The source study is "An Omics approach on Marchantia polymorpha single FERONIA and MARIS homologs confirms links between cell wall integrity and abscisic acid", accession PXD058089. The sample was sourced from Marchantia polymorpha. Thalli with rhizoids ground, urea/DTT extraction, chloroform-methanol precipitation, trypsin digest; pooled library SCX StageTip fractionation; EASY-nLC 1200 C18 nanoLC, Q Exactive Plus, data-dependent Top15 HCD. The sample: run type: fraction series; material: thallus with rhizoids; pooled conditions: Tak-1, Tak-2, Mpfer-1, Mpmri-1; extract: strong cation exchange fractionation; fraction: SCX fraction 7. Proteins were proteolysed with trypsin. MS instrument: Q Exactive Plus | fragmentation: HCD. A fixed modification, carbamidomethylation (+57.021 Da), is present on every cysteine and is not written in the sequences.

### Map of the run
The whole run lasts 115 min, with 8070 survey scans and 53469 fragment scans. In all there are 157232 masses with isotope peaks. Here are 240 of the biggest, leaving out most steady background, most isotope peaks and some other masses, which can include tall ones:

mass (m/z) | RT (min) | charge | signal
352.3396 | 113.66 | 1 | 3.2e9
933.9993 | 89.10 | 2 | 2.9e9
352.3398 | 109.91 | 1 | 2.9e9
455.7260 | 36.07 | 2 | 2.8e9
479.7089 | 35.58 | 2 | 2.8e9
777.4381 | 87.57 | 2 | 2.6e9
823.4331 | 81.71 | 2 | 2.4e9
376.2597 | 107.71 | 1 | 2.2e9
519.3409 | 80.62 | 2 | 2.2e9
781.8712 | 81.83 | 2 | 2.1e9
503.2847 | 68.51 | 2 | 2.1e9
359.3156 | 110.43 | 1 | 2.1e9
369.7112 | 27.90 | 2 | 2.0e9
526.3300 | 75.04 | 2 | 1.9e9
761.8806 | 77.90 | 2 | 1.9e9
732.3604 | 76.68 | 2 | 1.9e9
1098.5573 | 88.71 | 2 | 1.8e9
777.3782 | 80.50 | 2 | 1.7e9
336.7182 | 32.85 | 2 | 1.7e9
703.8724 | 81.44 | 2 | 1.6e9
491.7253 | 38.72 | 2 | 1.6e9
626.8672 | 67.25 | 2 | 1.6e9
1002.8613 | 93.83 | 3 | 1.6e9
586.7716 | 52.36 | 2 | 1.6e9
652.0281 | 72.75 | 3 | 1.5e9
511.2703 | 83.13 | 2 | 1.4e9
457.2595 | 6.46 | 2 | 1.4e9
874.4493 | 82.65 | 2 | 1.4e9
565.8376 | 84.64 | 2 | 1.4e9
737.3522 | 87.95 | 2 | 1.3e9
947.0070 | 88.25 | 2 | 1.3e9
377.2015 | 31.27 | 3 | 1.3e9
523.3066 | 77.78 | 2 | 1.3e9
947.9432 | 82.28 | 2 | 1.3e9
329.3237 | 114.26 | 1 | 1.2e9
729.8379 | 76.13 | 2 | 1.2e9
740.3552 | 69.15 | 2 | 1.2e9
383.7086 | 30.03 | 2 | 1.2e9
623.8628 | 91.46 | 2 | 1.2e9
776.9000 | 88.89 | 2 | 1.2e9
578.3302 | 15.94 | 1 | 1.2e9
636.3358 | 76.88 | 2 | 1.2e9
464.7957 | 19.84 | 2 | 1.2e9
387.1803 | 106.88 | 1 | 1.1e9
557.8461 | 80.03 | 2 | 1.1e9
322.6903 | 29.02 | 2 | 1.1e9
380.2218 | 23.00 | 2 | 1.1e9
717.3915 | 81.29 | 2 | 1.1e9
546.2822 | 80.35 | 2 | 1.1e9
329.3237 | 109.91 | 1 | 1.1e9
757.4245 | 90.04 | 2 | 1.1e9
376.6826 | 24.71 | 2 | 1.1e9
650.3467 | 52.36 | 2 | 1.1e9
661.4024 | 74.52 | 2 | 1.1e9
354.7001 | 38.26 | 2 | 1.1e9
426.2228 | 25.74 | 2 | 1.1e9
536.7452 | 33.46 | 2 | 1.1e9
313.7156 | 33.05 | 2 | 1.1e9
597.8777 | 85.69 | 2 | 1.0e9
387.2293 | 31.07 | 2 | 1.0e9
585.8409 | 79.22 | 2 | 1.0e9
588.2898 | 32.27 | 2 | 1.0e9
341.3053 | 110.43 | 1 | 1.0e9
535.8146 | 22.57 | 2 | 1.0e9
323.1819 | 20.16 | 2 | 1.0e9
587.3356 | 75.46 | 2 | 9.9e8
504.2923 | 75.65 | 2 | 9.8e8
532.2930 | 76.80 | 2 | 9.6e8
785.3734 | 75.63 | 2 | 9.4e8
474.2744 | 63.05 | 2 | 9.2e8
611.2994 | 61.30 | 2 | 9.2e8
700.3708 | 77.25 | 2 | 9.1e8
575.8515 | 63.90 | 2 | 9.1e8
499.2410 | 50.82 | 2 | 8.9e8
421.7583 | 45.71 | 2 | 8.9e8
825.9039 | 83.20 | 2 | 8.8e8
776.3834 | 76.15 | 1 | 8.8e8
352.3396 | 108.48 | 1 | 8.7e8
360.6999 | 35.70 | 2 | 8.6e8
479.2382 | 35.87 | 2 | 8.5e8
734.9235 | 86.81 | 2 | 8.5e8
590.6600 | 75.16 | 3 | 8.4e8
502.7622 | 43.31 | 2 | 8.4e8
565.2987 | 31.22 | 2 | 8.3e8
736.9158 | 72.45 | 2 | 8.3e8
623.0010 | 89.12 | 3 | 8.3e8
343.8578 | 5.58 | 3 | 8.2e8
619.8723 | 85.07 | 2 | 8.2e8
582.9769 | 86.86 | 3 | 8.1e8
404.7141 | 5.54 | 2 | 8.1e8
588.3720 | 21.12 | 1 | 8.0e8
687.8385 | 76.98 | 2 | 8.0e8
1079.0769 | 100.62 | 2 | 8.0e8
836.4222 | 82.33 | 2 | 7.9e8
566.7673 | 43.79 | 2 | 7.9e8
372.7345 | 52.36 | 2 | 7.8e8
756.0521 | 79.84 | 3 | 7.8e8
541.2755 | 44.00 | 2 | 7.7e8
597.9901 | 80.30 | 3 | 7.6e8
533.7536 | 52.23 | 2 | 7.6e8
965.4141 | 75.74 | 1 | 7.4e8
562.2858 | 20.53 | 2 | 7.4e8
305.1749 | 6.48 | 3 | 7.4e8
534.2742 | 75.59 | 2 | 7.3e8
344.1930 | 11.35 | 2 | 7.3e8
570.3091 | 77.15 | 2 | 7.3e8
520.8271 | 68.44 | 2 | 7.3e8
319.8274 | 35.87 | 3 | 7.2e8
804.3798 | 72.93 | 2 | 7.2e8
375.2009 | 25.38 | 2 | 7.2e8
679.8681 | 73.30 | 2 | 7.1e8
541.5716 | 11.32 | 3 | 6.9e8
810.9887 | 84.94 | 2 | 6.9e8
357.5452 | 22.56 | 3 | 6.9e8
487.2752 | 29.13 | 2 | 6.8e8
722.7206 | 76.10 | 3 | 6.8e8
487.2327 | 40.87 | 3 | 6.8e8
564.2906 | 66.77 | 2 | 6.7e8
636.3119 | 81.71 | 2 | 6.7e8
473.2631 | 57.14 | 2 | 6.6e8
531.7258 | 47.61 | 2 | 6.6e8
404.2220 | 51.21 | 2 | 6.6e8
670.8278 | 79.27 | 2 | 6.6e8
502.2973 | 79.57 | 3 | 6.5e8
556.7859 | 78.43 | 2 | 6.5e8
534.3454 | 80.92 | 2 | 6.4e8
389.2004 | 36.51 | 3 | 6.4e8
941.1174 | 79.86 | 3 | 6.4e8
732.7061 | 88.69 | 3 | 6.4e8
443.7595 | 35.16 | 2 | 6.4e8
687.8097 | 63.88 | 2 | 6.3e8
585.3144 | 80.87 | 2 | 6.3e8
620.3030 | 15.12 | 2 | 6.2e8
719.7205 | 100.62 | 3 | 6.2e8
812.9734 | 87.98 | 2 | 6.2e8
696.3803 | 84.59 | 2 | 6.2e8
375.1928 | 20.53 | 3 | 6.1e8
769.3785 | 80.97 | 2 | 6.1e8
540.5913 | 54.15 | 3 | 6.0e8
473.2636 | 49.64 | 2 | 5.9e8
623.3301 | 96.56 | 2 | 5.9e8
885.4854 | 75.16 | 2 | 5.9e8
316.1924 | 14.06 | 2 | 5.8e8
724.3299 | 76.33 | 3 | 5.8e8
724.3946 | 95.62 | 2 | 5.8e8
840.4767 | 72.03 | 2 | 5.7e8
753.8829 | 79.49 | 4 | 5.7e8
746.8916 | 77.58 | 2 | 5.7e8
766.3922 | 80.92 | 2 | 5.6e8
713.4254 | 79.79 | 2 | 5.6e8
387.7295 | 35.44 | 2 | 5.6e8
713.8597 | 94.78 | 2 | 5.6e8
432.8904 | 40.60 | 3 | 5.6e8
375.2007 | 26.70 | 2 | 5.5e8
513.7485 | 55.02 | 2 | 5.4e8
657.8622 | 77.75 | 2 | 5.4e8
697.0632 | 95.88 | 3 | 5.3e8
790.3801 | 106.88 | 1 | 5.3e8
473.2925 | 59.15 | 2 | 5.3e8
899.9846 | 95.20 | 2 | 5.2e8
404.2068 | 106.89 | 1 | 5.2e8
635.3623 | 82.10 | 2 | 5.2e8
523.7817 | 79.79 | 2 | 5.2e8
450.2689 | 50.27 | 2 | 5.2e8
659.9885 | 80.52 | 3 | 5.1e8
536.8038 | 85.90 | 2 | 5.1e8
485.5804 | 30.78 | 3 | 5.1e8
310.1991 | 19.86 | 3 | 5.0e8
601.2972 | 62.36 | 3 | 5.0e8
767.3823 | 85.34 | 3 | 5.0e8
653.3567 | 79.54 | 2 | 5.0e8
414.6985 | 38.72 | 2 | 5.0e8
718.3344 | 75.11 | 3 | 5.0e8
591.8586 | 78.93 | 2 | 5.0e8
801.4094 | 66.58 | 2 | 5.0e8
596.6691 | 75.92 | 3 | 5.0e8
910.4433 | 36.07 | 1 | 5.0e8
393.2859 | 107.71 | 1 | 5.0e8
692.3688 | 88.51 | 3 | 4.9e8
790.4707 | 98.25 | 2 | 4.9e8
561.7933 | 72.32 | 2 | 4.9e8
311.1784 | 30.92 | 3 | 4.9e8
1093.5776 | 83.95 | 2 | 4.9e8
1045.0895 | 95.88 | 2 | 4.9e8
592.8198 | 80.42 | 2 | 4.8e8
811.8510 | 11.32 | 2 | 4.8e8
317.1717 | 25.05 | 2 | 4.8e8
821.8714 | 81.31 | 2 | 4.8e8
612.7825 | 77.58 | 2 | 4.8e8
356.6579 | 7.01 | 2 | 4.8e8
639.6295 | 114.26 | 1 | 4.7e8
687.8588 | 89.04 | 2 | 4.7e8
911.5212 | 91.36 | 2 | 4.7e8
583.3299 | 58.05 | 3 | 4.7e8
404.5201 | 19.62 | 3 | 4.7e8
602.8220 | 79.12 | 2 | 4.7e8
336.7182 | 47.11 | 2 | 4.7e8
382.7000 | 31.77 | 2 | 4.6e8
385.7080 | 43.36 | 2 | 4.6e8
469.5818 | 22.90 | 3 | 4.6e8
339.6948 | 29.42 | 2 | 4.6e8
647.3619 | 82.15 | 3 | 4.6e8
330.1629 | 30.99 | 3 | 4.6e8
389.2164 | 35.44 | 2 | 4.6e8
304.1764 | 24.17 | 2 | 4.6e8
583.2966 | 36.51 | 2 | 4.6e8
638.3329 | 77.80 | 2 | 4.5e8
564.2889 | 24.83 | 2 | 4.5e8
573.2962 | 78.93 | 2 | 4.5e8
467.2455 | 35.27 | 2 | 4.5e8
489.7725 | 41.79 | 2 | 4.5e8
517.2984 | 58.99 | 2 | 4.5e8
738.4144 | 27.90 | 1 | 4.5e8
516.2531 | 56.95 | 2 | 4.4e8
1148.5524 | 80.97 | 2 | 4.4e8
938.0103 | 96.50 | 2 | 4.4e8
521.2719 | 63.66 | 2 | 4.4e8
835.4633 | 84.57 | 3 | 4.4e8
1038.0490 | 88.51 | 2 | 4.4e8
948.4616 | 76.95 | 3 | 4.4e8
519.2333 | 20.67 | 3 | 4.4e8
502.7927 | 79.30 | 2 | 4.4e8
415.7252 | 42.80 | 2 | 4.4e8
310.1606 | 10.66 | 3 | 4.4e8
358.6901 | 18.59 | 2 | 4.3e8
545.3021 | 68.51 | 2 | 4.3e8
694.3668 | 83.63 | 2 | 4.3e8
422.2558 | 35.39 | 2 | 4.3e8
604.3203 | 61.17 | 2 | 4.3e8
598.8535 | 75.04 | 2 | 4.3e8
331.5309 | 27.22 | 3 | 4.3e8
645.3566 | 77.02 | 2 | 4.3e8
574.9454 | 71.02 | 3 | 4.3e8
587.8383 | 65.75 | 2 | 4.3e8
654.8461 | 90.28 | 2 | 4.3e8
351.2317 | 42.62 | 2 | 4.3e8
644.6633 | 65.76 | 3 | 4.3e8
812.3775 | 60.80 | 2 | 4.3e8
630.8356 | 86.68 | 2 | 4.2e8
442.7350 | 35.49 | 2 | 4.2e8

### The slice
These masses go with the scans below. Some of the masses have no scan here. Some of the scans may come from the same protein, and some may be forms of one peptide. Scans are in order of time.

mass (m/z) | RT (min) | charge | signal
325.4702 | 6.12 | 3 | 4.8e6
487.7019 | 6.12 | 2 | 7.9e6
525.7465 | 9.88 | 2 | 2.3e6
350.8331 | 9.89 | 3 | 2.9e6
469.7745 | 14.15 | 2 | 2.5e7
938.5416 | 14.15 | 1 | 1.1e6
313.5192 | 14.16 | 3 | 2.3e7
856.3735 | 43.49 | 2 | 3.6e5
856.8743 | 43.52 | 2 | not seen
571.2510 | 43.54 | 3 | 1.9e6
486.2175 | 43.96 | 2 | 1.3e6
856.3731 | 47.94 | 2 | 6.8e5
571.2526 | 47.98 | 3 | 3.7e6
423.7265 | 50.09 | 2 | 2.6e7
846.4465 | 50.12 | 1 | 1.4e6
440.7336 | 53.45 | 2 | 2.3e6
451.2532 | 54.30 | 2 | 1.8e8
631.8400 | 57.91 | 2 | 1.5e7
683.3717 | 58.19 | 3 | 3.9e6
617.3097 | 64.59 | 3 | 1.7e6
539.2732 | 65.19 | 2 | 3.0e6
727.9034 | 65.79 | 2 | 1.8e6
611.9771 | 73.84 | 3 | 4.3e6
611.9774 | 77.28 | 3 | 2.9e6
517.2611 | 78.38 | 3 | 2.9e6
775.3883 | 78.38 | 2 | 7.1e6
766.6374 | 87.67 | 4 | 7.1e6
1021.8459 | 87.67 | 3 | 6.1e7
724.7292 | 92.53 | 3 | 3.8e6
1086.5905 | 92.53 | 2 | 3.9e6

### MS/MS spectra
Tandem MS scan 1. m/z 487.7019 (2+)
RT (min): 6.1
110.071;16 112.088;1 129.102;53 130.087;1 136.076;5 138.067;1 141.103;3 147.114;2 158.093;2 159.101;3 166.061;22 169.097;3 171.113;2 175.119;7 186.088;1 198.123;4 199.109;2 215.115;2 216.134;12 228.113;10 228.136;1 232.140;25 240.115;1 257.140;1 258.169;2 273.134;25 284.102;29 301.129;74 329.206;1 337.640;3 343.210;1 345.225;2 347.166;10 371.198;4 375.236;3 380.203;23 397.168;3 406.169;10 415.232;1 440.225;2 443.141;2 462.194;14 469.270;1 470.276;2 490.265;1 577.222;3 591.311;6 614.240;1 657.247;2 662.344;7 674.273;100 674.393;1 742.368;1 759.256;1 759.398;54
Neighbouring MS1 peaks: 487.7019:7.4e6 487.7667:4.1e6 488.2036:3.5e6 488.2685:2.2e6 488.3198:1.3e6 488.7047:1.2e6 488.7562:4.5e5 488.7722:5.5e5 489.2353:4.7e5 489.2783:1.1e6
Fragment ions:
175.119  y1 +R
232.140  y2 +G
347.166  y3 +D
462.194  y4 +D
577.222  y5 +D
674.273  y6 +P
337.640  y6++
406.169  y7++ +H
301.129  b2 +YH
158.093  y1-NH3
215.115  y2-NH3
657.247  y6-NH3
397.168  y7-H2O++
273.134  a2
443.141  internal-PDDD
110.071  imm. H
112.088  imm. R-NH3
136.076  imm. Y
Sequence: YHPDDDGR, 99%

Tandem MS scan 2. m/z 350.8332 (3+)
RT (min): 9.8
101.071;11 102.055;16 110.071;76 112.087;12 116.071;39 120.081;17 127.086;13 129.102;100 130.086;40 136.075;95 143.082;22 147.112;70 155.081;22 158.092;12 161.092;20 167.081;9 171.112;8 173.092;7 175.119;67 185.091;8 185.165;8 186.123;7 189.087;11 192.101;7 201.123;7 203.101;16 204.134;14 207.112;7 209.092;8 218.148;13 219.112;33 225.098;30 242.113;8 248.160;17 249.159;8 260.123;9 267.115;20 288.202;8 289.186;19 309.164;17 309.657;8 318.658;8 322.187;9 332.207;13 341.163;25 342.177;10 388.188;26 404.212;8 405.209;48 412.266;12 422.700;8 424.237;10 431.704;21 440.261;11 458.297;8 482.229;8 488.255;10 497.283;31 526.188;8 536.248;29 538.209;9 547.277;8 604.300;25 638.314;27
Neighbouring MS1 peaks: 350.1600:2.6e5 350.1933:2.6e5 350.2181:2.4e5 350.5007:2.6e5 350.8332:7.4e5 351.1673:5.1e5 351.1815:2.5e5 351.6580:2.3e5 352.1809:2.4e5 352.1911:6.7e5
Fragment ions:
147.112  y1 +K
218.148  y2 +A
289.186  y3 +A
404.212  y4 +D
638.314  y6 +SF
388.188  y7++ +H
431.704  y8++ +S
482.229  y9++ +T
189.087  b2 +ST
129.102  y1-H2O
130.086  y1-NH3
201.123  y2-NH3
422.700  y8-H2O++
161.092  a2
110.071  imm. H
120.081  imm. F
Sequence: STSHSFDAAK, 99%

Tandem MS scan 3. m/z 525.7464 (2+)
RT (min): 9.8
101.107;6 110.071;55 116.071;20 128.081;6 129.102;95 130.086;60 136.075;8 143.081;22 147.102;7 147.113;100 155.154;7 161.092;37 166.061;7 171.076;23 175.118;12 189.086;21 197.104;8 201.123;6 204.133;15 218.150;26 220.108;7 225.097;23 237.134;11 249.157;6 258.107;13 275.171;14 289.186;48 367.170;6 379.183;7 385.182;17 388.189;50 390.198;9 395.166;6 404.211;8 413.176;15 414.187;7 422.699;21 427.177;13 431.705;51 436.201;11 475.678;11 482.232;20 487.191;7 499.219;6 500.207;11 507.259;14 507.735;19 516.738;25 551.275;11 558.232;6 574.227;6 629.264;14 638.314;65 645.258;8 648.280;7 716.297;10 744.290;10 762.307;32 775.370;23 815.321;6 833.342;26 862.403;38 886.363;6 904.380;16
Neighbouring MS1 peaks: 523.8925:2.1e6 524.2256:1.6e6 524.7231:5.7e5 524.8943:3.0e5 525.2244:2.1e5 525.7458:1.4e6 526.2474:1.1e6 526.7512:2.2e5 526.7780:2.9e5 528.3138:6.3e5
The same neutral mass as scan 2, at another charge and at about the same time. The peaks in common include that scan's y1, y2, y3, y4, y6, y7++, y8++ and y9++.
Fragment ions:
147.113  y1 +K
218.150  y2 +A
289.186  y3 +A
404.211  y4 +D
551.275  y5 +F
638.314  y6 +S
775.370  y7 +H
388.189  y7++
862.403  y8 +S
431.705  y8++
482.232  y9++ +T
189.086  b2 +ST
413.176  b4 +SH
500.207  b5 +S
762.307  b7 +FD
833.342  b8 +A
904.380  b9 +A
129.102  y1-H2O
130.086  y1-NH3
201.123  y2-NH3
379.183  y7-H2O++
422.699  y8-H2O++
171.076  b2-H2O
258.107  b3-H2O
395.166  b4-H2O
629.264  b6-H2O
744.290  b7-H2O
815.321  b8-H2O
886.363  b9-H2O
161.092  a2
385.182  a4
516.738  parent-H2O++
143.081  internal-AA
197.104  internal-SH-CO
225.097  internal-SH
487.191  internal-HSFD
101.107  imm. K
110.071  imm. H
Sequence: STSHSFDAAK, 99%

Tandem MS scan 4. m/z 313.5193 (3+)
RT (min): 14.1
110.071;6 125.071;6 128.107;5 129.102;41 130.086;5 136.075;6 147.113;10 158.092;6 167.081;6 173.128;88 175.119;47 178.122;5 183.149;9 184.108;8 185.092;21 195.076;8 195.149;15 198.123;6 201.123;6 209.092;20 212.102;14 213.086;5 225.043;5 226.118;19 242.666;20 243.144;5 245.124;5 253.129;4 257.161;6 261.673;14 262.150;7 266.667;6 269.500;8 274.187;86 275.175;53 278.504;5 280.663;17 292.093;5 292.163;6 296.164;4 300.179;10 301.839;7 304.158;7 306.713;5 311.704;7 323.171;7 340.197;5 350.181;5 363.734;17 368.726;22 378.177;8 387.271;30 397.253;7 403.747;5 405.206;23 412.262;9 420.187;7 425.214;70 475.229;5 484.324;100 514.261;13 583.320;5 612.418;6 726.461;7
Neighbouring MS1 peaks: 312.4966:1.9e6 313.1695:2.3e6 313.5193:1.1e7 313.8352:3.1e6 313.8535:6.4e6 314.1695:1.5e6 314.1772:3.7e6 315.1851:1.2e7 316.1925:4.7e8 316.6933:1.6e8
Fragment ions:
175.119  y1 +R
274.187  y2 +V
387.271  y3 +I
484.324  y4 +P
242.666  y4++
612.418  y5 +K
306.713  y5++
726.461  y6 +N
363.734  y6++
412.262  y7++ +P
275.175  y7+++
213.086  b2 +DP
158.092  y1-NH3
257.161  y2-NH3
403.747  y7-NH3++
195.076  b2-H2O
185.092  a2
340.197  internal-PNK
Sequence: DPNKPIVR, 99%

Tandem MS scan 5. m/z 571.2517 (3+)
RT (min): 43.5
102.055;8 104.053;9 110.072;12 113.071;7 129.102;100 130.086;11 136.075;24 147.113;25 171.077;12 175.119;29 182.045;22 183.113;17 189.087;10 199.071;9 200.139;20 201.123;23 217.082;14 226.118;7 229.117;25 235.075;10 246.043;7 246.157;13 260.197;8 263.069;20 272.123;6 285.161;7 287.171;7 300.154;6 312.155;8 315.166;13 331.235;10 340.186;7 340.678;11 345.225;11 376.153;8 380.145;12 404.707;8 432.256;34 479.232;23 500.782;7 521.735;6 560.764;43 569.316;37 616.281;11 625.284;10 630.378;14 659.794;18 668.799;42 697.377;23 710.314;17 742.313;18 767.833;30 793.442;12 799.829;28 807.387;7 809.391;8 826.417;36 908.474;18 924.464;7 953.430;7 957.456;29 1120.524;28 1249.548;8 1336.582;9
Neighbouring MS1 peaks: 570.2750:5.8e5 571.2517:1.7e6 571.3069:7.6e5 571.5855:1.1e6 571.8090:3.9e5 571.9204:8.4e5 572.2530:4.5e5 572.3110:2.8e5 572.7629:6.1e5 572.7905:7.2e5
Fragment ions:
175.119  y1 +R
246.157  y2 +A
345.225  y3 +V
432.256  y4 +S
569.316  y5 +H
285.161  y5++
697.377  y6 +Q
826.417  y7 +E
957.456  y8 +M
479.232  y8++
1120.524  y9 +Y
560.764  y9++
1249.548  y10 +E
625.284  y10++
1336.582  y11 +S
668.799  y11++
742.313  y12++ +M[Oxidation]
799.829  y13++ +D
229.117  b2 +ID
376.153  b3 +M[Oxidation]
340.186  y6-H2O++
340.678  y6-NH3++
809.391  y7-NH3
404.707  y7-H2O++
616.281  y10-H2O++
659.794  y11-H2O++
710.314  y12-CH4SO++
767.833  y13-CH4SO++
312.155  b3-CH4SO
201.123  a2
189.087  internal-SE-CO
199.071  internal-SE-H2O
217.082  internal-SE
235.075  internal-M[Oxidation]S
263.069  internal-DM[Oxidation]
380.145  internal-SEY
102.055  imm. E
104.053  imm. M
110.072  imm. H
136.075  imm. Y
Sequence: IDM[Oxidation]SEYMEQHSVAR, 99%

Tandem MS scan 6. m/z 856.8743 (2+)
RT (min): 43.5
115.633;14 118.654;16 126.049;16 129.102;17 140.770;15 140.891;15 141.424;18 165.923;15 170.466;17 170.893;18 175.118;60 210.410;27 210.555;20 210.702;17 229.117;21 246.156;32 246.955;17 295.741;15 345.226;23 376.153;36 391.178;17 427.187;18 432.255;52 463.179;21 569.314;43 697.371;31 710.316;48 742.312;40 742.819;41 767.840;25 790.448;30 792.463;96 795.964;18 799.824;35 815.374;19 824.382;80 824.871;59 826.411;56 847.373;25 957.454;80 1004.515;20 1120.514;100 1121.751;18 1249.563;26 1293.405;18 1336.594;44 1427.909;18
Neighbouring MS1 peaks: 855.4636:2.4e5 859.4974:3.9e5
Fragment ions:
175.118  y1 +R
246.156  y2 +A
345.226  y3 +V
432.255  y4 +S
569.314  y5 +H
697.371  y6 +Q
826.411  y7 +E
957.454  y8 +M
1120.514  y9 +Y
1249.563  y10 +E
1336.594  y11 +S
742.312  y12++ +M[Oxidation]
799.824  y13++ +D
229.117  b2 +ID
376.153  b3 +M[Oxidation]
463.179  b4 +S
710.316  y12-CH4SO++
847.373  parent-H2O++
742.819  y12++ isotope
Sequence: IDM[Oxidation]SEYMEQHSVAR picked at isotope +1, 99%

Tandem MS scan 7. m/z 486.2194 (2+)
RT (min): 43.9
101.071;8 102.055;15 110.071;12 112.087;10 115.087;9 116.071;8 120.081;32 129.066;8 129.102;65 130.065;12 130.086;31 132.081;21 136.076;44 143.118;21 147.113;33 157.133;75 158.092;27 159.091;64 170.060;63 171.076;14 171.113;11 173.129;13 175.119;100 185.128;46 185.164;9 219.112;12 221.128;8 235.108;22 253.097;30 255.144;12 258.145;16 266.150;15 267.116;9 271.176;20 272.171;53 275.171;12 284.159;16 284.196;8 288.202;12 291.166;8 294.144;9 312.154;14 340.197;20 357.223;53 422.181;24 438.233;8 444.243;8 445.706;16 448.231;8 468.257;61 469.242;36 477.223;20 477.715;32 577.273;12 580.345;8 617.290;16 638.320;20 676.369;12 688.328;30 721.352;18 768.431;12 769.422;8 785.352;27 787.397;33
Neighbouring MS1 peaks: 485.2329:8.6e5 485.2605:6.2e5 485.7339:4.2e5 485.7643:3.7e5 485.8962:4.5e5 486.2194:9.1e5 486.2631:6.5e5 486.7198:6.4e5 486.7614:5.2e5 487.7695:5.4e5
Fragment ions:
147.113  y1 +K
638.320  y5
785.352  y6 +M[Oxidation]
129.102  y1-H2O
130.086  y1-NH3
258.145  y2-H2O
721.352  y6-CH4SO
102.055  imm. E
120.081  imm. F
159.091  imm. W
Sequence: WM[Oxidation]TNFEK, 90%

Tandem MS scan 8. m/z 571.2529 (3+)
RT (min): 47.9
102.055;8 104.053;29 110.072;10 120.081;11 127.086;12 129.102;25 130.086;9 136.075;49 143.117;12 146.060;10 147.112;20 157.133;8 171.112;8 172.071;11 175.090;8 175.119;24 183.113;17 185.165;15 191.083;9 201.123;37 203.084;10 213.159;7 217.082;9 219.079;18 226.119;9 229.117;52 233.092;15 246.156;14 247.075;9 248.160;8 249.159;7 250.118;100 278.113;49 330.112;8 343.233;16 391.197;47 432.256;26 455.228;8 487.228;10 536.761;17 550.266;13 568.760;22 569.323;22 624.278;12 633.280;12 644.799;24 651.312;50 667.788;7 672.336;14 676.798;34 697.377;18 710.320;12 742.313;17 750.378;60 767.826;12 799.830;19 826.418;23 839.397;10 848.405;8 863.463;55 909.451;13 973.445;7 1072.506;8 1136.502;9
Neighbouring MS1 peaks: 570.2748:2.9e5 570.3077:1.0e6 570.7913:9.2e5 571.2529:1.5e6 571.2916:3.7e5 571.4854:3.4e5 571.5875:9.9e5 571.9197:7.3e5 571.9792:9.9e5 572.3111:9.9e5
The same precursor as scan 5, but 4 min later. A modification may sit on another residue here, which would move the fragments between the two sites. Recurring here: that scan's b2, y1, y2, y4, y6, y7, y12++ and y13++.
Fragment ions:
175.119  y1 +R
246.156  y2 +A
432.256  y4 +SV
697.377  y6 +QH
826.418  y7 +E
973.445  y8 +M[Oxidation]
487.228  y8++
1136.502  y9 +Y
568.760  y9++
633.280  y10++ +E
676.798  y11++ +S
742.313  y12++ +M
799.830  y13++ +D
229.117  b2 +ID
909.451  y8-CH4SO
455.228  y8-CH4SO++
536.761  y9-CH4SO++
624.278  y10-H2O++
644.799  y11-CH4SO++
667.788  y11-H2O++
710.320  y12-CH4SO++
767.826  y13-CH4SO++
201.123  a2
102.055  imm. E
104.053  imm. M
110.072  imm. H
136.075  imm. Y
Sequence: IDMSEYM[Oxidation]EQHSVAR, 99%

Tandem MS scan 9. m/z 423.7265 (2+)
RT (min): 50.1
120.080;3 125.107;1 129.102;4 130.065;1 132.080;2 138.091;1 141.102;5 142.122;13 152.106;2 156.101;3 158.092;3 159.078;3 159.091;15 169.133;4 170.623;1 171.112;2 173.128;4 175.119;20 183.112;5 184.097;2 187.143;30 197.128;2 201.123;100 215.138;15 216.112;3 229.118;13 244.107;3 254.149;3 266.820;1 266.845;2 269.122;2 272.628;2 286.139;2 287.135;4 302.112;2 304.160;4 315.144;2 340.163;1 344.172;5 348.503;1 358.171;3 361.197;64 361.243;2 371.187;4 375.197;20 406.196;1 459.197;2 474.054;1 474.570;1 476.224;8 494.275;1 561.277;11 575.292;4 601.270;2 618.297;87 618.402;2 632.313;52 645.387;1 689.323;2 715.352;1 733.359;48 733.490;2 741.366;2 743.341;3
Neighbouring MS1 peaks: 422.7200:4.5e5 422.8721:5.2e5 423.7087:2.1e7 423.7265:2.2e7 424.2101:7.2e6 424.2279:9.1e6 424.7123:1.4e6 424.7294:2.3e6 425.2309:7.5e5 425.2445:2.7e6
Fragment ions:
175.119  y1 +R
361.197  y2 +W
476.224  y3 +D
575.292  y4 +V
632.313  y5 +G
733.359  y6 +T
215.138  b2 +IT
158.092  y1-NH3
344.172  y2-NH3
459.197  y3-NH3
715.352  y6-H2O
197.128  b2-H2O
254.149  b3-H2O
187.143  a2
159.078  internal-TG
302.112  internal-DW
159.091  imm. W
Sequence: ITGVDWR, 99%
Probable second peptide in the scan: DLGWAER (2+), giving b2 229.118, b3 286.139, y2 304.160, y3 375.197, y4 561.277, y5 618.297

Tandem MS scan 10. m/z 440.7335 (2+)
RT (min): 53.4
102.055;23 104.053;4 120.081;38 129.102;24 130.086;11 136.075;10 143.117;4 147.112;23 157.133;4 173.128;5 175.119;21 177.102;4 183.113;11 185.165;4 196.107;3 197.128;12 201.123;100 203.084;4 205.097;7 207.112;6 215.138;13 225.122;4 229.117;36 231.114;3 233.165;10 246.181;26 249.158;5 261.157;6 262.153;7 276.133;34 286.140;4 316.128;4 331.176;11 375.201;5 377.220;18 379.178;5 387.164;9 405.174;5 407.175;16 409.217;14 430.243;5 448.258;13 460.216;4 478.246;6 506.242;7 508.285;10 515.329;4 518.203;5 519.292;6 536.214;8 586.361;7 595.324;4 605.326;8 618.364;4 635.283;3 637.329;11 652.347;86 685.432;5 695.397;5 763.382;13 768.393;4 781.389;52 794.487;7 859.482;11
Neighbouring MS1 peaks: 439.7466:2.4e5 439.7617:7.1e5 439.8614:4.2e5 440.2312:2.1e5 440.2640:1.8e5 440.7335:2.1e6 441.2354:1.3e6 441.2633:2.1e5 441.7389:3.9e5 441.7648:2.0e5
Fragment ions:
147.112  y1 +K
246.181  y2 +V
377.220  y3 +M
448.258  y4 +A
595.324  y5 +F
652.347  y6 +G
781.389  y7 +E
229.117  b2 +VE
286.140  b3 +G
635.283  b6 +FAM
129.102  y1-H2O
130.086  y1-NH3
763.382  y7-H2O
201.123  a2
177.102  internal-GF-CO
203.084  internal-AM
205.097  internal-GF
231.114  internal-MV
276.133  internal-GFA
405.174  internal-EGFA
407.175  internal-GFAM
102.055  imm. E
104.053  imm. M
120.081  imm. F
Sequence: VEGFAMVK, 99%

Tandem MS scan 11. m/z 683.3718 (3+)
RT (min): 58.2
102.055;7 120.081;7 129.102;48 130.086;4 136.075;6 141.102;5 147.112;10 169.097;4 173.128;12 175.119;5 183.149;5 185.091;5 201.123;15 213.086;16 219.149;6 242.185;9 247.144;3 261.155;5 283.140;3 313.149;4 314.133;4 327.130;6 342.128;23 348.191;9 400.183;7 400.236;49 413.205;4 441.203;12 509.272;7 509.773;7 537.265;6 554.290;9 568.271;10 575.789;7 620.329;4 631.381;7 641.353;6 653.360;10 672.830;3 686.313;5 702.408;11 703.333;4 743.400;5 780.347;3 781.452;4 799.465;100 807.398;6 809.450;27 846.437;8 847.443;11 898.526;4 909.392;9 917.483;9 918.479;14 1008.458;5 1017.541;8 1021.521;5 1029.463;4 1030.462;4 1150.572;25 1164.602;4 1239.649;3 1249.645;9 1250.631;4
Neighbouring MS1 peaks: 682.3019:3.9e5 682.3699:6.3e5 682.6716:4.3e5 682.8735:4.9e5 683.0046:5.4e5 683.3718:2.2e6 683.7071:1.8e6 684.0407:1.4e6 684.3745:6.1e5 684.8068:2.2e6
Fragment ions:
147.112  y1 +K
631.381  y6
702.408  y7 +A
799.465  y8 +P
400.236  y8++
898.526  y9 +V
1239.649  y12 +PDE
620.329  y12++
242.185  b2 +KI
641.353  b6
809.450  b8 +PA
1021.521  b10 +PD
1150.572  b11 +E
575.789  b11++
1249.645  b12 +V
129.102  y1-H2O
130.086  y1-NH3
781.452  y8-H2O
846.437  y17-H2O++
141.102  internal-PA-CO
169.097  internal-PA
185.091  internal-PS
213.086  internal-PD
283.140  internal-PAN
313.149  internal-PSQ
342.128  internal-PDE
400.183  internal-PSQS
554.290  internal-PANSAL
568.271  internal-PSQSPA
102.055  imm. E
Sequence: KIPSQSPAPDEVPANSALVK, 90%

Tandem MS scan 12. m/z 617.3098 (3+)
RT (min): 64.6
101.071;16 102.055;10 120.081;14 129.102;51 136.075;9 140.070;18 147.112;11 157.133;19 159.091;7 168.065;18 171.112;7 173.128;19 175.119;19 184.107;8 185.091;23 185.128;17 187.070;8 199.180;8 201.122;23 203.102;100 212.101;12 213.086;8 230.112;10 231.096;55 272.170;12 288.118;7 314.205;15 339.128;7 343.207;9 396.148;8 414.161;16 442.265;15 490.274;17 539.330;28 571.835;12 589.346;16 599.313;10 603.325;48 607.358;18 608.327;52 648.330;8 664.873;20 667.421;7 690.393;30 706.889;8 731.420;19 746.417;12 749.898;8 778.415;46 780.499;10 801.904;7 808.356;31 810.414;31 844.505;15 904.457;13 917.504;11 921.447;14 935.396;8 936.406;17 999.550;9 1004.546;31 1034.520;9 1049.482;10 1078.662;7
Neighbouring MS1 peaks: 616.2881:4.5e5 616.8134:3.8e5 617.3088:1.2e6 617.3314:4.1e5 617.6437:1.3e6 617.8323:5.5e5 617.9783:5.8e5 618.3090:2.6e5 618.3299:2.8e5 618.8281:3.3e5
Fragment ions:
175.119  y1 +R
603.325  y5
731.420  y6 +K
844.505  y7 +L
571.835  y10++ +ANL
607.358  y11++ +A
664.873  y12++ +D
810.414  y15++ +GSM[Oxidation]
231.096  b2 +TE
288.118  b3 +G
539.330  y5-CH4SO
667.421  y6-CH4SO
778.415  y15-CH4SO++
801.904  y15-NH3++
213.086  b2-H2O
203.102  a2
102.055  imm. E
Sequence: TEGSM[Oxidation]DAANLLKPM[Oxidation]LAR, 99%
Probable second peptide in the scan: QTSGGLTVFAPR (2+), giving b2 230.112, y2 272.170, y3 343.207, y4 490.274, y5 589.346, y6 690.393, y10 1004.546

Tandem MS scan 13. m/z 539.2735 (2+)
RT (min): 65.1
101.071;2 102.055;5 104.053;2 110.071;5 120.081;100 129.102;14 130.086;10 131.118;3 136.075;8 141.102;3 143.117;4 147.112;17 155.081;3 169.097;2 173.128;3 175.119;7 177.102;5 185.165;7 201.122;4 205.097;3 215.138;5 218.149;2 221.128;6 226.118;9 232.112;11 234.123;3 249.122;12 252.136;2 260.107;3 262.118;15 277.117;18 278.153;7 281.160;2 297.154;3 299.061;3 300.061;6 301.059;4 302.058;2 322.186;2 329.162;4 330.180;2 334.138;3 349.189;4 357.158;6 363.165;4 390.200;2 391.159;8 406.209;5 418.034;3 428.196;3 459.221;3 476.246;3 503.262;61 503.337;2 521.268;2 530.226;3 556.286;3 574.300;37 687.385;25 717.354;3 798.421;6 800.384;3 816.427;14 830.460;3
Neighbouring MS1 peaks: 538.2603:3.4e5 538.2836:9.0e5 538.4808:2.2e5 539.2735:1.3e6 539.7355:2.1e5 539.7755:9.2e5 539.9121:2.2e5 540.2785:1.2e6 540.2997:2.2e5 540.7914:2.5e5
Fragment ions:
147.112  y1 +K
278.153  y2 +M
349.189  y3 +A
406.209  y4 +G
503.262  y5 +P
252.136  y5++
574.300  y6 +A
687.385  y7 +L
816.427  y8 +E
262.118  b3 +GGF
391.159  b4 +E
800.384  b9
129.102  y1-H2O
130.086  y1-NH3
798.421  y8-H2O
234.123  a3
363.165  a4
141.102  internal-AP-CO
155.081  internal-PG
169.097  internal-AP
177.102  internal-GF-CO
205.097  internal-GF
226.118  internal-APG
249.122  internal-FE-CO
260.107  internal-GAM
277.117  internal-FE
297.154  internal-APGA
334.138  internal-GFE
357.158  internal-PGAM
390.200  internal-FEL
102.055  imm. E
104.053  imm. M
120.081  imm. F
Sequence: GGFELAPGAMK, 99%

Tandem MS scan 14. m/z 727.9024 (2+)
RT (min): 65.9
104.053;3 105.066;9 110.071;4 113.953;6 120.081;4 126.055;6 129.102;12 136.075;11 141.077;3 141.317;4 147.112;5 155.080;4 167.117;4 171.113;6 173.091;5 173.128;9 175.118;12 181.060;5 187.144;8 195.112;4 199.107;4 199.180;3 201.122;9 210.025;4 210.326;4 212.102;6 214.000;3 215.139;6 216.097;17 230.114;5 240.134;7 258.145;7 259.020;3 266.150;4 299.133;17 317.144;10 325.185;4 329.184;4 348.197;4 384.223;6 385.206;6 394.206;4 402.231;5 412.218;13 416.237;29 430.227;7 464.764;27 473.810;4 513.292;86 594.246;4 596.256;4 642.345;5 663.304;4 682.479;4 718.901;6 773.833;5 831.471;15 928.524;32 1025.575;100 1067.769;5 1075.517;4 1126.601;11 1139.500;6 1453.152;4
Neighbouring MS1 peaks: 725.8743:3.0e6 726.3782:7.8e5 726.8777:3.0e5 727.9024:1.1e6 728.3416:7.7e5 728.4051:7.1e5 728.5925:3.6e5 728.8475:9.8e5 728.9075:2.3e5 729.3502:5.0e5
Fragment ions:
175.118  y1 +R
831.471  y7
416.237  y7++
928.524  y8 +P
464.764  y8++
1025.575  y9 +P
513.292  y9++
201.122  b2 +LS
258.145  b3 +G
329.184  b4 +A
430.227  b5 +T
240.134  b3-H2O
412.218  b5-H2O
173.128  a2
402.231  a5
718.901  parent-H2O++
155.080  internal-AT-H2O
167.117  internal-PP-CO
171.113  internal-TP-CO
173.091  internal-AT
195.112  internal-PP
199.107  internal-TP
212.102  internal-GAT-H2O
216.097  internal-SGA
230.114  internal-GAT
317.144  internal-SGAT
136.075  imm. Y
Sequence: LSGATPPPPYVISR, 99%

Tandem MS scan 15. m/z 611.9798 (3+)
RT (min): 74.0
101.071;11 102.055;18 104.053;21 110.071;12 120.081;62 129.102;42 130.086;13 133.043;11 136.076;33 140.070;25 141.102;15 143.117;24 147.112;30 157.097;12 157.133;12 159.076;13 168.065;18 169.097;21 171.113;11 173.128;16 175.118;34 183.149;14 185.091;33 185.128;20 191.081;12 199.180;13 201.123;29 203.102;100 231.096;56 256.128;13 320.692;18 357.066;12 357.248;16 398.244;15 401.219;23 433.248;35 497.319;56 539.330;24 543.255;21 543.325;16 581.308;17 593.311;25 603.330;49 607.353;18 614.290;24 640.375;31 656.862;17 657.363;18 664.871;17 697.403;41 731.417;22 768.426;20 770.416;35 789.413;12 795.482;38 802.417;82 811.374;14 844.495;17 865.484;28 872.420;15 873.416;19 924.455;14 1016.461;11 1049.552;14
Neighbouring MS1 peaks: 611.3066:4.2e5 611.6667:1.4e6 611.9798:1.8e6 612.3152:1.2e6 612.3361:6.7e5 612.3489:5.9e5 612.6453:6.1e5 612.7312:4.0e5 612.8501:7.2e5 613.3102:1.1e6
Against scan 12, this peptide measures about 15.99 Da lighter. Recurring here: scan 12's b2, y1, y5, y6, y7, y11++ and y12++. Moved by the same mass, divided by the ion's charge: that scan's y15++ to 802.417.
Fragment ions:
175.118  y1 +R
603.330  y5
731.417  y6 +K
844.495  y7 +L
607.353  y11++
664.871  y12++ +D
802.417  y15++ +GSM
231.096  b2 +TE
539.330  y5-CH4SO
770.416  y15-CH4SO++
203.102  a2
102.055  imm. E
104.053  imm. M
Sequence: TEGSMDAANLLKPM[Oxidation]LAR, 90%

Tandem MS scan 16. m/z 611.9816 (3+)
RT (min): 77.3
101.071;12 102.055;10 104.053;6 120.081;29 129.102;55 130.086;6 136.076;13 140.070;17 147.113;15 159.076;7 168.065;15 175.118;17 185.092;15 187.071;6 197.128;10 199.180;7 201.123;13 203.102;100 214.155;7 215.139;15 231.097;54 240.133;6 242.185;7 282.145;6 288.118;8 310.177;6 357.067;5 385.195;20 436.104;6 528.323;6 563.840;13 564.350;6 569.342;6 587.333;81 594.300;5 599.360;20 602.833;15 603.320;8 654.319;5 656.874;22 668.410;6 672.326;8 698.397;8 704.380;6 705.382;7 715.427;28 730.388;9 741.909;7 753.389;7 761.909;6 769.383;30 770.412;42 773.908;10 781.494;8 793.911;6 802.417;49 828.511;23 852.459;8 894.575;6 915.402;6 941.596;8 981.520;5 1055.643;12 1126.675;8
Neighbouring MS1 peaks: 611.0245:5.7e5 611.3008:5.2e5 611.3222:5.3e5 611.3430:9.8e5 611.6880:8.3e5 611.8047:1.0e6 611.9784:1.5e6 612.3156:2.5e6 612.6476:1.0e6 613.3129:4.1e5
Same precursor as scan 15, but 3 min later. A modification may sit on another residue here, which would move the fragments between the two sites. The peaks in common include that scan's b2, y1 and y15++.
Fragment ions:
175.118  y1 +R
587.333  y5
715.427  y6 +K
828.511  y7 +L
941.596  y8 +L
1055.643  y9 +N
528.323  y9++
1126.675  y10 +A
563.840  y10++
599.360  y11++ +A
656.874  y12++ +D
730.388  y13++ +M[Oxidation]
773.908  y14++ +S
802.417  y15++ +G
231.097  b2 +TE
288.118  b3 +G
698.397  y6-NH3
741.909  y14-CH4SO++
793.911  y15-NH3++
203.102  a2
159.076  internal-EG-CO
187.071  internal-EG
242.185  internal-LK
102.055  imm. E
104.053  imm. M
Sequence: TEGSM[Oxidation]DAANLLKPMLAR, 90%

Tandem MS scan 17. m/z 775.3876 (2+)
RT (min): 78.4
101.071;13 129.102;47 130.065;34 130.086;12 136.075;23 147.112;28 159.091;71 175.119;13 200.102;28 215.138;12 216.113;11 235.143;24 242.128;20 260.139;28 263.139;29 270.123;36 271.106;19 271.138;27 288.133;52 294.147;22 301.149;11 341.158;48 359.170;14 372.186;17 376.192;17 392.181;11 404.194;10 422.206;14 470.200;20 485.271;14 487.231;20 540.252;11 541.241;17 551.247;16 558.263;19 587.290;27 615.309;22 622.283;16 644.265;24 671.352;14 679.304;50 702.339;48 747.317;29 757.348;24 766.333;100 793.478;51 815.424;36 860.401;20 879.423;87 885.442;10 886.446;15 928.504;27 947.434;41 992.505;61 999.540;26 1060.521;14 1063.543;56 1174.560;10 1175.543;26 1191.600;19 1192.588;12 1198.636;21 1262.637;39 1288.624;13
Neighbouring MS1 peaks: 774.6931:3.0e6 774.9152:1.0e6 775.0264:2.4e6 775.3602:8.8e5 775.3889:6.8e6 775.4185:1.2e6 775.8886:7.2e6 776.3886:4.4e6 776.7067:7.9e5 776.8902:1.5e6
Fragment ions:
147.112  y1 +K
294.147  y2 +M[Oxidation]
422.206  y3 +Q
551.247  y4 +E
622.283  y5 +A
679.304  y6 +G
766.333  y7 +S
879.423  y8 +L
992.505  y9 +L
1063.543  y10 +A
1191.600  y11 +Q
1262.637  y12 +A
288.133  b2 +WT
359.170  b3 +A
487.231  b4 +Q
558.263  b5 +A
671.352  b6 +L
129.102  y1-H2O
130.086  y1-NH3
404.194  y3-H2O
615.309  y6-CH4SO
702.339  y7-CH4SO
815.424  y8-CH4SO
928.504  y9-CH4SO
999.540  y10-CH4SO
1174.560  y11-NH3
587.290  y11-H2O++
1198.636  y12-CH4SO
270.123  b2-H2O
341.158  b3-H2O
470.200  b4-NH3
540.252  b5-H2O
541.241  b5-NH3
260.139  a2
200.102  internal-AQ
271.138  internal-AQA
301.149  internal-TAQ
372.186  internal-TAQA
101.071  imm. Q
159.091  imm. W
Sequence: WTAQALLSGAEQM[Oxidation]K, 99%

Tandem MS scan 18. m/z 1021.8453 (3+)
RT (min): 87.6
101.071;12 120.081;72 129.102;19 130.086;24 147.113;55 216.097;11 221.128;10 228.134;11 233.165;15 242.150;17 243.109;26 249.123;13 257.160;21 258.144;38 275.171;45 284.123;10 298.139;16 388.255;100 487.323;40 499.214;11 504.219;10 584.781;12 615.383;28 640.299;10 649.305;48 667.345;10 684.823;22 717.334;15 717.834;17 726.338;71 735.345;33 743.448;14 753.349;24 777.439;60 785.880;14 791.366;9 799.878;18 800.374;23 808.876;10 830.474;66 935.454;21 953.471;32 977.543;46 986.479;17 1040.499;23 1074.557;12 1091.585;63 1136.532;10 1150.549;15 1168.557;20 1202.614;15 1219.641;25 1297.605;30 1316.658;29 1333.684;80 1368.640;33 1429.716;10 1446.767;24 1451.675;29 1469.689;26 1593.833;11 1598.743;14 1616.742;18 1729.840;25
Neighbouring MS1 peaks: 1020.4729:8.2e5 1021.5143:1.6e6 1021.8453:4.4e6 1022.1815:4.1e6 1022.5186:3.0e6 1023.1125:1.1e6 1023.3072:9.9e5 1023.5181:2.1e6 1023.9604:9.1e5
Fragment ions:
147.113  y1 +K
275.171  y2 +Q
388.255  y3 +L
487.323  y4 +V
615.383  y5 +Q
743.448  y6 +Q
830.474  y7 +S
977.543  y8 +F
1091.585  y9 +N
1219.641  y10 +Q
1333.684  y11 +N
667.345  y11++
1446.767  y12 +I
1593.833  y13 +F
753.349  b7
953.471  b9 +SL
1040.499  b10 +S
1168.557  b11 +Q
584.781  b11++
1297.605  b12 +E
649.305  b12++
1368.640  b13 +A
684.823  b13++
1469.689  b14 +T
735.345  b14++
1616.742  b15 +F
808.876  b15++
1729.840  b16 +I
986.479  b18++ +NQ
129.102  y1-H2O
130.086  y1-NH3
257.160  y2-H2O
258.144  y2-NH3
1074.557  y9-NH3
1202.614  y10-NH3
1316.658  y11-NH3
298.139  b3-H2O
499.214  b5-H2O
935.454  b9-H2O
1150.549  b11-H2O
640.299  b12-H2O++
1451.675  b14-H2O
726.338  b14-H2O++
1598.743  b15-H2O
799.878  b15-H2O++
800.374  b15-NH3++
216.097  internal-SQ
221.128  internal-TF-CO
228.134  internal-IN
242.150  internal-LQ
243.109  internal-NQ
249.123  internal-TF
504.219  internal-NQNF
101.071  imm. Q
120.081  imm. F
Sequence: DSINSVHSLSQEATFINQNFSQQVLQK picked at isotope +1, 99%

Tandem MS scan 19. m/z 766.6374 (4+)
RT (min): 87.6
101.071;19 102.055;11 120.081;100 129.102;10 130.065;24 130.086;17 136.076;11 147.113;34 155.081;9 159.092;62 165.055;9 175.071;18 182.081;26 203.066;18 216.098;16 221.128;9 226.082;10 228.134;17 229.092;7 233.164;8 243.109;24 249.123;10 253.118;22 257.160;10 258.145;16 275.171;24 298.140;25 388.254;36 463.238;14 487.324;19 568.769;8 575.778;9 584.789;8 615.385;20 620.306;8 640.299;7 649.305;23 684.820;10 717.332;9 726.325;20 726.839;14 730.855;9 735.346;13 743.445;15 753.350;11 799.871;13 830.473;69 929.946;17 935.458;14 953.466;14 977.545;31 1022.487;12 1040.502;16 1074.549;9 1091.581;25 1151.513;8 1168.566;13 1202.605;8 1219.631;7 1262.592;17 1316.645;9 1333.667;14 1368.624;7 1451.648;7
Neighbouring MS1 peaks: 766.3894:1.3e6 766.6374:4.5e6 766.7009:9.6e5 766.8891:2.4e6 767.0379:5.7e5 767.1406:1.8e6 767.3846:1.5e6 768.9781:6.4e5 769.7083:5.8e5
Fragment ions:
147.113  y1 +K
275.171  y2 +Q
388.254  y3 +L
487.324  y4 +V
615.385  y5 +Q
743.445  y6 +Q
830.473  y7 +S
977.545  y8 +F
1091.581  y9 +N
1219.631  y10 +Q
1333.667  y11 +N
203.066  b2 +DS
753.350  b7
953.466  b9 +SL
1040.502  b10 +S
1168.566  b11 +Q
584.789  b11++
649.305  b12++ +E
1368.624  b13 +A
684.820  b13++
735.346  b14++ +T
129.102  y1-H2O
130.086  y1-NH3
257.160  y2-H2O
258.145  y2-NH3
1074.549  y9-NH3
1202.605  y10-NH3
1316.645  y11-NH3
298.140  b3-H2O
935.458  b9-H2O
1022.487  b10-H2O
575.778  b11-H2O++
640.299  b12-H2O++
726.839  b14-NH3++
799.871  b15-H2O++
175.071  a2
216.098  internal-SQ
221.128  internal-TF-CO
228.134  internal-IN
243.109  internal-NQ
249.123  internal-TF
101.071  imm. Q
102.055  imm. E
120.081  imm. F
Sequence: DSINSVHSLSQEATFINQNFSQQVLQK picked at isotope +1, 99%

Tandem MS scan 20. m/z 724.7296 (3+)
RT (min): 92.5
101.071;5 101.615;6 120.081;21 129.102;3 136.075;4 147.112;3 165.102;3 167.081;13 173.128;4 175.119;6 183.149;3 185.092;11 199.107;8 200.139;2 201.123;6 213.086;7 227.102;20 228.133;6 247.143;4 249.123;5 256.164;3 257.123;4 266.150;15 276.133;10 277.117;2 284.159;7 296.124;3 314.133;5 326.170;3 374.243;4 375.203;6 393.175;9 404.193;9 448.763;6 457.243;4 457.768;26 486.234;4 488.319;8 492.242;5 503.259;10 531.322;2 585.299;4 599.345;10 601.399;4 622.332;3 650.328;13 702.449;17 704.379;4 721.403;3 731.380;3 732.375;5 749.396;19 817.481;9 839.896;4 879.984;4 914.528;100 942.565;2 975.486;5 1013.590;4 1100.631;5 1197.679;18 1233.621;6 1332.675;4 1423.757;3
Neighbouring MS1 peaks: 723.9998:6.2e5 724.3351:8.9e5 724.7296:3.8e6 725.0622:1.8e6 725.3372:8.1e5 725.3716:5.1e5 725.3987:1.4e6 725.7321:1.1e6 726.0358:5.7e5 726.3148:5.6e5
Fragment ions:
175.119  y1 +R
488.319  y4 +SIL
601.399  y5 +I
702.449  y6 +T
817.481  y7 +D
914.528  y8 +P
457.768  y8++
1013.590  y9 +V
1100.631  y10 +S
1197.679  y11 +P
599.345  y11++
276.133  b2 +FQ
404.193  b3 +Q
503.259  b4 +V
650.328  b5 +F
749.396  b6 +V
975.486  b8 +PE
448.763  y8-H2O++
486.234  b4-NH3
731.380  b6-H2O
732.375  b6-NH3
622.332  a5
721.403  a6
167.081  internal-PS-H2O
173.128  internal-IS-CO
185.092  internal-PS
199.107  internal-PE-CO
200.139  internal-QV-CO
201.123  internal-IS
213.086  internal-PD
227.102  internal-PE
228.133  internal-QV
247.143  internal-VF
257.123  internal-QQ
266.150  internal-PSV-H2O
284.159  internal-PSV
296.124  internal-EPS-H2O
314.133  internal-EPS
326.170  internal-VPE
375.203  internal-QVF
101.071  imm. Q
120.081  imm. F
Sequence: FQQVFVPEPSVPDTISILR, 99%

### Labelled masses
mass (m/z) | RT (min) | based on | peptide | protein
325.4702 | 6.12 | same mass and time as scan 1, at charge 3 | YHPDDDGR | Thioredoxin domain-containing protein (A0A176VY19)
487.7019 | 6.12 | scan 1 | YHPDDDGR | Thioredoxin domain-containing protein (A0A176VY19)
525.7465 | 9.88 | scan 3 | STSHSFDAAK | Thioredoxin domain-containing protein (A0A176VY19)
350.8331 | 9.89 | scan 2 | STSHSFDAAK | Thioredoxin domain-containing protein (A0A176VY19)
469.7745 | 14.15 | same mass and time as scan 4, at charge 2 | DPNKPIVR | Eukaryotic translation initiation factor 3 subunit D (A0A176VGQ9)
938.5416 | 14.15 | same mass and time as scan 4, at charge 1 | DPNKPIVR | Eukaryotic translation initiation factor 3 subunit D (A0A176VGQ9)
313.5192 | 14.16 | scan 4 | DPNKPIVR | Eukaryotic translation initiation factor 3 subunit D (A0A176VGQ9)
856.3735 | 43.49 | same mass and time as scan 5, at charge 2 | IDM[Oxidation]SEYMEQHSVAR | Clp R domain-containing protein (A0A176VZ33)
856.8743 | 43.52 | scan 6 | IDM[Oxidation]SEYMEQHSVAR picked at isotope +1 | Clp R domain-containing protein (A0A176VZ33)
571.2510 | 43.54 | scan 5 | IDM[Oxidation]SEYMEQHSVAR | Clp R domain-containing protein (A0A176VZ33)
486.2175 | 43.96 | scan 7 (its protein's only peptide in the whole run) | WM[Oxidation]TNFEK | Zinc finger CHCC-type domain-containing protein (A0A176W1W7) (rests on one peptide)
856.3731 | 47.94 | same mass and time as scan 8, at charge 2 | IDMSEYM[Oxidation]EQHSVAR | Clp R domain-containing protein (A0A176VZ33)
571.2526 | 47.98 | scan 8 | IDMSEYM[Oxidation]EQHSVAR | Clp R domain-containing protein (A0A176VZ33)
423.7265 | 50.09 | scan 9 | ITGVDWR | Eukaryotic translation initiation factor 3 subunit D (A0A176VGQ9)
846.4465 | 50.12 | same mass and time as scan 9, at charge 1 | ITGVDWR | Eukaryotic translation initiation factor 3 subunit D (A0A176VGQ9)
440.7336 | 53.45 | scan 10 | VEGFAMVK | Thioredoxin domain-containing protein (A0A176VY19)
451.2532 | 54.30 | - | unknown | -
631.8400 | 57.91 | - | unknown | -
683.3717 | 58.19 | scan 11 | KIPSQSPAPDEVPANSALVK | Clp R domain-containing protein (A0A176VZ33)
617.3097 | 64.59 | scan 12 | TEGSM[Oxidation]DAANLLKPM[Oxidation]LAR | Clp R domain-containing protein (A0A176VZ33)
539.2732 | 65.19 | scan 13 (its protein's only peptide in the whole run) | GGFELAPGAMK | Thaumatin-like protein (A0A176VY91) (rests on one peptide)
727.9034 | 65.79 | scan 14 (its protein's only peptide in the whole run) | LSGATPPPPYVISR | Uncharacterized protein (A0A176VDJ6) (rests on one peptide)
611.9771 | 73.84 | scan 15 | TEGSMDAANLLKPM[Oxidation]LAR | Clp R domain-containing protein (A0A176VZ33)
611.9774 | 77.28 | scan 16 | TEGSM[Oxidation]DAANLLKPMLAR | Clp R domain-containing protein (A0A176VZ33)
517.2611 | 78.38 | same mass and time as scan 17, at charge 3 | WTAQALLSGAEQM[Oxidation]K | Eukaryotic translation initiation factor 3 subunit D (A0A176VGQ9)
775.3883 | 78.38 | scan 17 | WTAQALLSGAEQM[Oxidation]K | Eukaryotic translation initiation factor 3 subunit D (A0A176VGQ9)
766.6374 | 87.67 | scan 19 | DSINSVHSLSQEATFINQNFSQQVLQK picked at isotope +1 | Eukaryotic translation initiation factor 3 subunit D (A0A176VGQ9)
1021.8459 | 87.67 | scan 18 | DSINSVHSLSQEATFINQNFSQQVLQK picked at isotope +1 | Eukaryotic translation initiation factor 3 subunit D (A0A176VGQ9)
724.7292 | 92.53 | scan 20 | FQQVFVPEPSVPDTISILR | Clp R domain-containing protein (A0A176VZ33)
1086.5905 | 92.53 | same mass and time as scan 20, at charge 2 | FQQVFVPEPSVPDTISILR | Clp R domain-containing protein (A0A176VZ33)

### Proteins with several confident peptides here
- Scans 1, 2, 3 and 10: 3 peptides of Thioredoxin domain-containing protein (AXG93_4368s1640, A0A176VY19). These scans cover residues 263-270, 369-376 and 388-397 of its 553 residues.
- Scans 4, 9, 17, 18 and 19: 4 peptides of Eukaryotic translation initiation factor 3 subunit D (AXG93_4794s1230, A0A176VGQ9). These scans cover residues 306-332, 401-407, 432-445 and 508-515 of its 561 residues.
- Scans 5, 6, 8, 11, 12, 15, 16 and 20: 4 peptides of Clp R domain-containing protein (AXG93_4368s1120, A0A176VZ33). These scans cover residues 72-91, 290-306, 334-352 and 632-645 of its 913 residues.